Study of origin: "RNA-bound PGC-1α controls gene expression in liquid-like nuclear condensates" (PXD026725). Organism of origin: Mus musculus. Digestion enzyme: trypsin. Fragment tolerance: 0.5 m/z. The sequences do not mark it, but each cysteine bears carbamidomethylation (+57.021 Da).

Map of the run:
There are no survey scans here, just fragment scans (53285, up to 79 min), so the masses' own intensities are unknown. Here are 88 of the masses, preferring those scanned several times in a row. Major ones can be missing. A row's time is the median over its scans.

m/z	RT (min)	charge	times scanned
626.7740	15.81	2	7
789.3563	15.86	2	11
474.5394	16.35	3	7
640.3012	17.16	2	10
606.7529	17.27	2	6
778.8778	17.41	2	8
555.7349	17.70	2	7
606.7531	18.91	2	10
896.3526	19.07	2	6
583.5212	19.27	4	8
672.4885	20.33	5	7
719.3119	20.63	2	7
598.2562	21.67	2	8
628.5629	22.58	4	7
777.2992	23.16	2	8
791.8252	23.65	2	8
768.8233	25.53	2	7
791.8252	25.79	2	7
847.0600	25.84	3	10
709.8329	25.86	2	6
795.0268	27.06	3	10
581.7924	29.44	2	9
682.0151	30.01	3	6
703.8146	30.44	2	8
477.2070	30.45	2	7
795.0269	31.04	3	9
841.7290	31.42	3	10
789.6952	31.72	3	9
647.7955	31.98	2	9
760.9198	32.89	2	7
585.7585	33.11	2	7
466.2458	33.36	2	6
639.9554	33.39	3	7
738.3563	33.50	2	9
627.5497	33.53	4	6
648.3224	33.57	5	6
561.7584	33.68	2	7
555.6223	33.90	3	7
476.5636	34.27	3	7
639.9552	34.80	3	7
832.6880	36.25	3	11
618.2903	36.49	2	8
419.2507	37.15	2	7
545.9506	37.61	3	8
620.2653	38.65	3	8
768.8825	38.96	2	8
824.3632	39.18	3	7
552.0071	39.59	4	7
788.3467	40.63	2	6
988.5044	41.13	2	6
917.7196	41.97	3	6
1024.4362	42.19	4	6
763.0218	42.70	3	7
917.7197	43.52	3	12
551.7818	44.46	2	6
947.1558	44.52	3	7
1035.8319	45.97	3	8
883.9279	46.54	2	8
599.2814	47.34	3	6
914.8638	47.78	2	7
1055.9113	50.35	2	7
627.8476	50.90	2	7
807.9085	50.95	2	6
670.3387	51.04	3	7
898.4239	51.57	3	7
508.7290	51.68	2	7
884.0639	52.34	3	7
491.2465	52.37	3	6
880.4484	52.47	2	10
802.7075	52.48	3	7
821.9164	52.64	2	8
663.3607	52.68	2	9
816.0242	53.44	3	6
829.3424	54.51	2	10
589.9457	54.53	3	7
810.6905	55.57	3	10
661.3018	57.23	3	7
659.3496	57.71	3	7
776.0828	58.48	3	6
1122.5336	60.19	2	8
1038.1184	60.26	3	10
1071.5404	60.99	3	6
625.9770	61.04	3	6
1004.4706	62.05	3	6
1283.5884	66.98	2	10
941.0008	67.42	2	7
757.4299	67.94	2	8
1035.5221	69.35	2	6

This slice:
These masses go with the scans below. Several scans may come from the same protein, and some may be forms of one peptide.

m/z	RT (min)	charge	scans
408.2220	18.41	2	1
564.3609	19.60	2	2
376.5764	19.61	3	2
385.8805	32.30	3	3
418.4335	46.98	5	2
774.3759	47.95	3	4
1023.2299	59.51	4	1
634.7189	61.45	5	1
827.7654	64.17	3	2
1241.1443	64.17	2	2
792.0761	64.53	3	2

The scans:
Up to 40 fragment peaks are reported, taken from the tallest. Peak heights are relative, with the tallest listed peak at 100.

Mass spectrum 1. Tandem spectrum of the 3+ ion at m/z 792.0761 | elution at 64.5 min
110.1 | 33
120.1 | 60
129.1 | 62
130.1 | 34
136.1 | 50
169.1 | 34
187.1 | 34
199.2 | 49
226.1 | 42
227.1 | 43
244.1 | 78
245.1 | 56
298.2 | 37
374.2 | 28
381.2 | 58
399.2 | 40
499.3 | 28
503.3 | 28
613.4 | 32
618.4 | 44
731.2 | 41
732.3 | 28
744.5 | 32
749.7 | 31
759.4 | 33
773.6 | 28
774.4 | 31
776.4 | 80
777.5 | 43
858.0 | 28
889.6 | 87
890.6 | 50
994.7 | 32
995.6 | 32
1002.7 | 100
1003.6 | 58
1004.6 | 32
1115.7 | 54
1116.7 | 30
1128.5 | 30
Peptide matches:
  QDATLDEEEDIIIIYNRVPK 90%
Source protein: Heparan sulfate 2-O-sulfotransferase 1 (Hs2st1, Q8R3H7)
Interpreted peaks:
110.1 | 33 <?>
120.1 | 60 <?>
129.1 | 62 <y1-H2O>
130.1 | 34 <?>
136.1 | 50 <Y immonium>
169.1 | 34 <?>
187.1 | 34 <?>
199.2 | 49 <?>
226.1 | 42 <y2-H2O or b2-H2O>
227.1 | 43 <?>
244.1 | 78 <y2 or b2>
245.1 | 56 <?>
298.2 | 37 <?>
374.2 | 28 <?>
381.2 | 58 <?>
399.2 | 40 <b4-NH3>
499.3 | 28 <y4>
503.3 | 28 <?>
613.4 | 32 <y5>
618.4 | 44 <?>
731.2 | 41 <?>
732.3 | 28 <?>
744.5 | 32 <?>
749.7 | 31 <y19+++>
759.4 | 33 <?>
773.6 | 28 <?>
774.4 | 31 <?>
776.4 | 80 <y6>
777.5 | 43 <y6 M+1>
858.0 | 28 <?>
889.6 | 87 <y7>
890.6 | 50 <y7 M+1>
994.7 | 32 <?>
995.6 | 32 <?>
1002.7 | 100 <y8>
1003.6 | 58 <y8 M+1>
1004.6 | 32 <?>
1115.7 | 54 <y9>
1116.7 | 30 <y9 M+1>
1128.5 | 30 <?>

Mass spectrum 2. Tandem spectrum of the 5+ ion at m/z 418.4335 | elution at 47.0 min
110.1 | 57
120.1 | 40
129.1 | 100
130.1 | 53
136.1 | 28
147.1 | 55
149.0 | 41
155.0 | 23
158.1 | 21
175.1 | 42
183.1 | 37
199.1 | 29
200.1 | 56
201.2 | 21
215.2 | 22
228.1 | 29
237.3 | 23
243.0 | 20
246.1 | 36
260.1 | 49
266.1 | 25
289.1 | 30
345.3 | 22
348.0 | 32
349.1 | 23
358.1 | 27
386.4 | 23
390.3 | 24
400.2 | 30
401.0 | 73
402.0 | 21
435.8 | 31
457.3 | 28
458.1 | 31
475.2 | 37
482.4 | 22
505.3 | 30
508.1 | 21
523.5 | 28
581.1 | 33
Peptide matches:
  VCQSLINLDGKLHQHVVK 90%
Source protein: Type 2 phosphatidylinositol 4,5-bisphosphate 4-phosphatase (Pip4p2, Q9CZX7)
Interpreted peaks:
110.1 | 57 <H immonium>
120.1 | 40 <?>
129.1 | 100 <y1-H2O>
130.1 | 53 <?>
136.1 | 28 <?>
147.1 | 55 <y1>
149.0 | 41 <?>
155.0 | 23 <?>
158.1 | 21 <?>
175.1 | 42 <?>
183.1 | 37 <?>
199.1 | 29 <?>
200.1 | 56 <?>
201.2 | 21 <?>
215.2 | 22 <?>
228.1 | 29 <y2-H2O>
237.3 | 23 <?>
243.0 | 20 <?>
246.1 | 36 <y2>
260.1 | 49 <b2>
266.1 | 25 <?>
289.1 | 30 <?>
345.3 | 22 <y3>
348.0 | 32 <?>
349.1 | 23 <?>
358.1 | 27 <?>
386.4 | 23 <?>
390.3 | 24 <?>
400.2 | 30 <?>
401.0 | 73 <?>
402.0 | 21 <?>
435.8 | 31 <?>
457.3 | 28 <?>
458.1 | 31 <?>
475.2 | 37 <b4>
482.4 | 22 <y4>
505.3 | 30 <?>
508.1 | 21 <?>
523.5 | 28 <y9++>
581.1 | 33 <y10++>

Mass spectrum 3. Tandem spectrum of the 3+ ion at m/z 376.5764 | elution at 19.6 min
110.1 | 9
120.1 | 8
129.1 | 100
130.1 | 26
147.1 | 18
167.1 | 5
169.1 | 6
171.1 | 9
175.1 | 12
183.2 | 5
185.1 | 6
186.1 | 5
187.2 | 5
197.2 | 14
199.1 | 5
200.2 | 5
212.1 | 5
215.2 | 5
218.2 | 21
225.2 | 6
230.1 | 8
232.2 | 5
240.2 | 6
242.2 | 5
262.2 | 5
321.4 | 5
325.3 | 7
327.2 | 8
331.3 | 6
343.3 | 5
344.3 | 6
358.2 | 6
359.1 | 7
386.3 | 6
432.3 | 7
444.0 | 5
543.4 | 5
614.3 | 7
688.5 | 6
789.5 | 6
Peptide matches:
  KLPTKQTIAK 99%
Source protein: Heparan sulfate 2-O-sulfotransferase 1 (Hs2st1, Q8R3H7)
Interpreted peaks:
110.1 | 9 <?>
120.1 | 8 <?>
129.1 | 100 <y1-H2O>
130.1 | 26 <?>
147.1 | 18 <y1>
167.1 | 5 <?>
169.1 | 6 <?>
171.1 | 9 <?>
175.1 | 12 <?>
183.2 | 5 <?>
185.1 | 6 <?>
186.1 | 5 <?>
187.2 | 5 <?>
197.2 | 14 <?>
199.1 | 5 <?>
200.2 | 5 <?>
212.1 | 5 <?>
215.2 | 5 <?>
218.2 | 21 <y2>
225.2 | 6 <b2-NH3>
230.1 | 8 <y6+++>
232.2 | 5 <?>
240.2 | 6 <?>
242.2 | 5 <b2>
262.2 | 5 <?>
321.4 | 5 <?>
325.3 | 7 <?>
327.2 | 8 <?>
331.3 | 6 <y3>
343.3 | 5 <?>
344.3 | 6 <?>
358.2 | 6 <?>
359.1 | 7 <?>
386.3 | 6 <?>
432.3 | 7 <y4>
444.0 | 5 <y8++>
543.4 | 5 <y5-NH3>
614.3 | 7 <?>
688.5 | 6 <y6>
789.5 | 6 <y7>

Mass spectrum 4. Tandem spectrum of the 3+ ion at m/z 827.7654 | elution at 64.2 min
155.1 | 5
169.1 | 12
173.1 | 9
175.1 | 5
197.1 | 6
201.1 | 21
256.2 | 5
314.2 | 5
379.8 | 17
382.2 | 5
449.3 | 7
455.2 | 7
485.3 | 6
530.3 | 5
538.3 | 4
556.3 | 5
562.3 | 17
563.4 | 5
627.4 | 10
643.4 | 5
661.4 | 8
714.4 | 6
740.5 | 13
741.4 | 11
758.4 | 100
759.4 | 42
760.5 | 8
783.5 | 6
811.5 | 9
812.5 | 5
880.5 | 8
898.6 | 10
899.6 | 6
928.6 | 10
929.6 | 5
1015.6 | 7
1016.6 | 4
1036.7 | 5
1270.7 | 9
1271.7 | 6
Peptide matches:
  AELPPPYTAIASPGTSGIPVINCR 90%
Source protein: Type 2 phosphatidylinositol 4,5-bisphosphate 4-phosphatase (Pip4p2, Q9CZX7)
Interpreted peaks:
155.1 | 5 <?>
169.1 | 12 <?>
173.1 | 9 <a2>
175.1 | 5 <y1>
197.1 | 6 <?>
201.1 | 21 <b2>
256.2 | 5 <?>
314.2 | 5 <b3>
379.8 | 17 <y6++>
382.2 | 5 <?>
449.3 | 7 <y3>
455.2 | 7 <?>
485.3 | 6 <?>
530.3 | 5 <?>
538.3 | 4 <?>
556.3 | 5 <?>
562.3 | 17 <y4>
563.4 | 5 <y4 M+1>
627.4 | 10 <?>
643.4 | 5 <y5-H2O>
661.4 | 8 <y5>
714.4 | 6 <?>
740.5 | 13 <y6-H2O or a7>
741.4 | 11 <?>
758.4 | 100 <y6>
759.4 | 42 <y6 M+1>
760.5 | 8 <?>
783.5 | 6 <?>
811.5 | 9 <?>
812.5 | 5 <?>
880.5 | 8 <?>
898.6 | 10 <?>
899.6 | 6 <?>
928.6 | 10 <y8>
929.6 | 5 <y8 M+1>
1015.6 | 7 <y9>
1016.6 | 4 <y9 M+1>
1036.7 | 5 <?>
1270.7 | 9 <y12>
1271.7 | 6 <y12 M+1>

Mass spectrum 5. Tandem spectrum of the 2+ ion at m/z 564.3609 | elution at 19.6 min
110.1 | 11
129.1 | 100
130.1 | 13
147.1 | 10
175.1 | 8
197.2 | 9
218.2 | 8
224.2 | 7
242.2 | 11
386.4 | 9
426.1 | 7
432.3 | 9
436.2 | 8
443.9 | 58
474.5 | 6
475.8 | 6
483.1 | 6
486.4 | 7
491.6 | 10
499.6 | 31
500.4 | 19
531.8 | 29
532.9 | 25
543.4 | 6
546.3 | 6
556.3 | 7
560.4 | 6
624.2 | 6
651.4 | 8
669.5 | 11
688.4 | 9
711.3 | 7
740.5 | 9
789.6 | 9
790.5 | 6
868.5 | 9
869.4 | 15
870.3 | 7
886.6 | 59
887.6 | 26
The same neutral mass as scan 3, in a different charge state and at about the same time. The peaks in common include scan 3's b2, y1, y2, y4, y6, y7 and y8++.
Peptide matches:
  KLPTKQTIAK 99%
Source protein: Heparan sulfate 2-O-sulfotransferase 1 (Hs2st1, Q8R3H7)
Interpreted peaks:
110.1 | 11 <?>
129.1 | 100 <y1-H2O>
130.1 | 13 <?>
147.1 | 10 <y1>
175.1 | 8 <?>
197.2 | 9 <?>
218.2 | 8 <y2>
224.2 | 7 <b2-H2O>
242.2 | 11 <b2>
386.4 | 9 <y7-H2O++>
426.1 | 7 <?>
432.3 | 9 <y4>
436.2 | 8 <?>
443.9 | 58 <y8++>
474.5 | 6 <?>
475.8 | 6 <?>
483.1 | 6 <?>
486.4 | 7 <?>
491.6 | 10 <?>
499.6 | 31 <?>
500.4 | 19 <?>
531.8 | 29 <?>
532.9 | 25 <?>
543.4 | 6 <y5-NH3>
546.3 | 6 <?>
556.3 | 7 <?>
560.4 | 6 <y5>
624.2 | 6 <?>
651.4 | 8 <?>
669.5 | 11 <?>
688.4 | 9 <y6>
711.3 | 7 <?>
740.5 | 9 <?>
789.6 | 9 <y7>
790.5 | 6 <y7 M+1>
868.5 | 9 <y8-H2O>
869.4 | 15 <y8-NH3>
870.3 | 7 <y8-NH3 M+1>
886.6 | 59 <y8>
887.6 | 26 <y8 M+1>

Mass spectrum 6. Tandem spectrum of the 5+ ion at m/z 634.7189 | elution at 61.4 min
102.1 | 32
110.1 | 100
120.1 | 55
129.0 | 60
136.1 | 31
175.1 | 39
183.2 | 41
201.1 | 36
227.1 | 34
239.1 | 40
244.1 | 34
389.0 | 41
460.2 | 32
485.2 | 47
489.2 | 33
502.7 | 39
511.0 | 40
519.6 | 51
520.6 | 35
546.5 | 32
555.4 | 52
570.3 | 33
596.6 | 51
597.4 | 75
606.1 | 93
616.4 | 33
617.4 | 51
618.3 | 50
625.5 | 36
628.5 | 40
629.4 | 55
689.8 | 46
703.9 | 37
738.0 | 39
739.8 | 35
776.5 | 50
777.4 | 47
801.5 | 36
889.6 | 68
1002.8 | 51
Peptide matches:
  HTMDGPRQDATLDEEEDIIIIYNRVPK at M+1 90%
Source protein: Heparan sulfate 2-O-sulfotransferase 1 (Hs2st1, Q8R3H7)
Interpreted peaks:
102.1 | 32 <?>
110.1 | 100 <H immonium>
120.1 | 55 <b2++>
129.0 | 60 <?>
136.1 | 31 <Y immonium>
175.1 | 39 <?>
183.2 | 41 <?>
201.1 | 36 <?>
227.1 | 34 <?>
239.1 | 40 <b2>
244.1 | 34 <y2>
389.0 | 41 <?>
460.2 | 32 <?>
485.2 | 47 <b4>
489.2 | 33 <?>
502.7 | 39 <?>
511.0 | 40 <?>
519.6 | 51 <?>
520.6 | 35 <?>
546.5 | 32 <?>
555.4 | 52 <b10++>
570.3 | 33 <?>
596.6 | 51 <?>
597.4 | 75 <?>
606.1 | 93 <b11++>
616.4 | 33 <?>
617.4 | 51 <?>
618.3 | 50 <?>
625.5 | 36 <?>
628.5 | 40 <?>
629.4 | 55 <?>
689.8 | 46 <?>
703.9 | 37 <?>
738.0 | 39 <?>
739.8 | 35 <?>
776.5 | 50 <y6>
777.4 | 47 <?>
801.5 | 36 <y13++>
889.6 | 68 <y7>
1002.8 | 51 <y8>

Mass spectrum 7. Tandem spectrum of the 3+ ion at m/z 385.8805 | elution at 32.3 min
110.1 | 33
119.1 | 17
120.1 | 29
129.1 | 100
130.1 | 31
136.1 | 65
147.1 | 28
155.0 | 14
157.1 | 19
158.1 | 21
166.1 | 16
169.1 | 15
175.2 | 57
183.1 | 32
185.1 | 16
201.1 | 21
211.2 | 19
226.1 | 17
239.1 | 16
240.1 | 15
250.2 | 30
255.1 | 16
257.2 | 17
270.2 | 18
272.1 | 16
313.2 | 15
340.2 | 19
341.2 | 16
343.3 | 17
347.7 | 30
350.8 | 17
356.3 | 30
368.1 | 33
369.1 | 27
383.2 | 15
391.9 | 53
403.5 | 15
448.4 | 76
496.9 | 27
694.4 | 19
Peptide matches:
  YPLAPDRAPR 99%
Source protein: Interferon regulatory factor 2-binding protein 2 (Irf2bp2, E9Q1P8)
Interpreted peaks:
110.1 | 33 <?>
119.1 | 17 <?>
120.1 | 29 <?>
129.1 | 100 <?>
130.1 | 31 <?>
136.1 | 65 <Y immonium>
147.1 | 28 <?>
155.0 | 14 <?>
157.1 | 19 <y1-H2O>
158.1 | 21 <y1-NH3>
166.1 | 16 <?>
169.1 | 15 <?>
175.2 | 57 <y1>
183.1 | 32 <?>
185.1 | 16 <?>
201.1 | 21 <?>
211.2 | 19 <?>
226.1 | 17 <?>
239.1 | 16 <?>
240.1 | 15 <?>
250.2 | 30 <y4++>
255.1 | 16 <y2-NH3>
257.2 | 17 <?>
270.2 | 18 <?>
272.1 | 16 <y2>
313.2 | 15 <?>
340.2 | 19 <?>
341.2 | 16 <?>
343.3 | 17 <y3>
347.7 | 30 <?>
350.8 | 17 <?>
356.3 | 30 <y6++ or b3-H2O>
368.1 | 33 <?>
369.1 | 27 <?>
383.2 | 15 <?>
391.9 | 53 <y7++>
403.5 | 15 <?>
448.4 | 76 <y8++>
496.9 | 27 <y9++>
694.4 | 19 <?>

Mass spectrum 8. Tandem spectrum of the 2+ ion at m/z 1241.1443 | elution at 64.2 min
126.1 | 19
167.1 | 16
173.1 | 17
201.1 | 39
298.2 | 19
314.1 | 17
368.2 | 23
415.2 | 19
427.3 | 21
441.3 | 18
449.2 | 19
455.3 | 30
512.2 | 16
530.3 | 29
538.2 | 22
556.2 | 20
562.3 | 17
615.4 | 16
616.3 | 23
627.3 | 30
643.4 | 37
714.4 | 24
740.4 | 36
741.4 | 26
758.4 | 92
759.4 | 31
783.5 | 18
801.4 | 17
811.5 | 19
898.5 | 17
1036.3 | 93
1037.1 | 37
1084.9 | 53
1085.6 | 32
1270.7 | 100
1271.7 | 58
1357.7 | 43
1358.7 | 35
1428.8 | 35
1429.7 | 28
Same neutral mass as scan 4, at another charge and at about the same time. The peaks in common include that scan's b2, b3, y3, y4, y6 and y12.
Peptide matches:
  AELPPPYTAIASPGTSGIPVINCR 90%
Source protein: Type 2 phosphatidylinositol 4,5-bisphosphate 4-phosphatase (Pip4p2, Q9CZX7)
Interpreted peaks:
126.1 | 19 <?>
167.1 | 16 <?>
173.1 | 17 <a2>
201.1 | 39 <b2>
298.2 | 19 <?>
314.1 | 17 <b3>
368.2 | 23 <?>
415.2 | 19 <?>
427.3 | 21 <?>
441.3 | 18 <?>
449.2 | 19 <y3>
455.3 | 30 <?>
512.2 | 16 <?>
530.3 | 29 <?>
538.2 | 22 <?>
556.2 | 20 <?>
562.3 | 17 <y4>
615.4 | 16 <?>
616.3 | 23 <?>
627.3 | 30 <?>
643.4 | 37 <y5-H2O>
714.4 | 24 <?>
740.4 | 36 <y6-H2O or a7>
741.4 | 26 <?>
758.4 | 92 <y6>
759.4 | 31 <y6 M+1>
783.5 | 18 <?>
801.4 | 17 <?>
811.5 | 19 <?>
898.5 | 17 <?>
1036.3 | 93 <y20++>
1037.1 | 37 <?>
1084.9 | 53 <y21++>
1085.6 | 32 <?>
1270.7 | 100 <y12>
1271.7 | 58 <y12 M+1>
1357.7 | 43 <y13>
1358.7 | 35 <y13 M+1>
1428.8 | 35 <y14>
1429.7 | 28 <y14 M+1>

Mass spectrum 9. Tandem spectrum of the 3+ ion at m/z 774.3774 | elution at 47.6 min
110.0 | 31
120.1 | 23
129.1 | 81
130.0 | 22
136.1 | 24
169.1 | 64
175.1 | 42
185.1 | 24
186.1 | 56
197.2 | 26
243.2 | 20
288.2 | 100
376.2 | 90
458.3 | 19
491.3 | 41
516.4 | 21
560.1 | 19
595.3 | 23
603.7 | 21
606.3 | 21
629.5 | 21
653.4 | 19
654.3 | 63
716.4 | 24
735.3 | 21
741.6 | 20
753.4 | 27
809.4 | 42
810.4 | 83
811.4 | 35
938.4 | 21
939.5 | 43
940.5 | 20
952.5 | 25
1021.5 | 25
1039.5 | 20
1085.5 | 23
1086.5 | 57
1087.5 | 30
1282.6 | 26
Peptide matches: no confident match

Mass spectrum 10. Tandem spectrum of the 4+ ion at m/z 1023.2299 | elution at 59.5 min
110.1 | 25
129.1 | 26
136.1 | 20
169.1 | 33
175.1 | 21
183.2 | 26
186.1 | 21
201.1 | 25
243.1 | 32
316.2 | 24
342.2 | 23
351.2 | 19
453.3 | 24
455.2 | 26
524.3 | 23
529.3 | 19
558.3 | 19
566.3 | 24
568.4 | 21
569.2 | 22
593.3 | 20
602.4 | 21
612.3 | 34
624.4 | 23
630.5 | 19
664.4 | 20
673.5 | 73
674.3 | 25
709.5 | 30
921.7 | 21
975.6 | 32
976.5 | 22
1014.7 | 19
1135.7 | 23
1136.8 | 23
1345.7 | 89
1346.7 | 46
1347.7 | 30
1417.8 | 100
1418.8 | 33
Peptide matches:
  EVGGQATGSTGGLEPVHPASLPDSSLAASAPLCCTLCHER 60%
  other 40%
Source protein: Interferon regulatory factor 2-binding protein 2 (Irf2bp2, E9Q1P8), if the peptide is right
Interpreted peaks:
110.1 | 25 <H immonium>
129.1 | 26 <?>
136.1 | 20 <?>
169.1 | 33 <?>
175.1 | 21 <y1>
183.2 | 26 <?>
186.1 | 21 <?>
201.1 | 25 <?>
243.1 | 32 <?>
316.2 | 24 <?>
342.2 | 23 <?>
351.2 | 19 <?>
453.3 | 24 <b5-H2O>
455.2 | 26 <?>
524.3 | 23 <b6-H2O>
529.3 | 19 <?>
558.3 | 19 <?>
566.3 | 24 <?>
568.4 | 21 <y8++>
569.2 | 22 <?>
593.3 | 20 <?>
602.4 | 21 <?>
612.3 | 34 <?>
624.4 | 23 <?>
630.5 | 19 <?>
664.4 | 20 <?>
673.5 | 73 <y10++>
674.3 | 25 <?>
709.5 | 30 <?>
921.7 | 21 <?>
975.6 | 32 <y7>
976.5 | 22 <y7 M+1>
1014.7 | 19 <?>
1135.7 | 23 <y8>
1136.8 | 23 <?>
1345.7 | 89 <y10>
1346.7 | 46 <y10 M+1>
1347.7 | 30 <?>
1417.8 | 100 <?>
1418.8 | 33 <?>

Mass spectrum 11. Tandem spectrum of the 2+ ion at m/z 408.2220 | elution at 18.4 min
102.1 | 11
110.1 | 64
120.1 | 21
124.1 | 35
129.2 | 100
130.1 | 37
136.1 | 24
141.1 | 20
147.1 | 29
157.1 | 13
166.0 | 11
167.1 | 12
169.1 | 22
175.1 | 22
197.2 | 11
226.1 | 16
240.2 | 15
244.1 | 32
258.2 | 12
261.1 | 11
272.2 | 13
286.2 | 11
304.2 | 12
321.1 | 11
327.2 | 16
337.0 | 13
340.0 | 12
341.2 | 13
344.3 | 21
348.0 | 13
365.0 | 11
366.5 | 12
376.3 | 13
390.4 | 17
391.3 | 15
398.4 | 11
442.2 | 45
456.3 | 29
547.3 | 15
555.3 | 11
Peptide matches: no confident match

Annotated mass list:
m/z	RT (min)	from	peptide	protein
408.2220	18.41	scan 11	no label	-
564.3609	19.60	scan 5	KLPTKQTIAK	Hs2st1
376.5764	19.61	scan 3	KLPTKQTIAK	Hs2st1
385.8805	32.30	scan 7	YPLAPDRAPR	Irf2bp2
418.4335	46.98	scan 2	VCQSLINLDGKLHQHVVK	Pip4p2
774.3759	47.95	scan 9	no label	-
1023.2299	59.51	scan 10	EVGGQATGSTGGLEPVHPASLPDSSLAASAPLCCTLCHER (uncertain)	Irf2bp2, if the peptide is right
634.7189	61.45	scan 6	HTMDGPRQDATLDEEEDIIIIYNRVPK at M+1	Hs2st1
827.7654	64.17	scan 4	AELPPPYTAIASPGTSGIPVINCR	Pip4p2
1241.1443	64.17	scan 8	AELPPPYTAIASPGTSGIPVINCR	Pip4p2
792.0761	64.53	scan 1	QDATLDEEEDIIIIYNRVPK	Hs2st1

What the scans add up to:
- Scans 1, 3, 5 and 6: 3 peptides of Heparan sulfate 2-O-sulfotransferase 1 (Hs2st1, Q8R3H7). These scans cover residues 57-83 and 294-303 of its 356 residues.
- Scans 2, 4 and 8: 2 peptides of Type 2 phosphatidylinositol 4,5-bisphosphate 4-phosphatase (Pip4p2, Q9CZX7). These scans cover residues 36-77 of its 257 residues.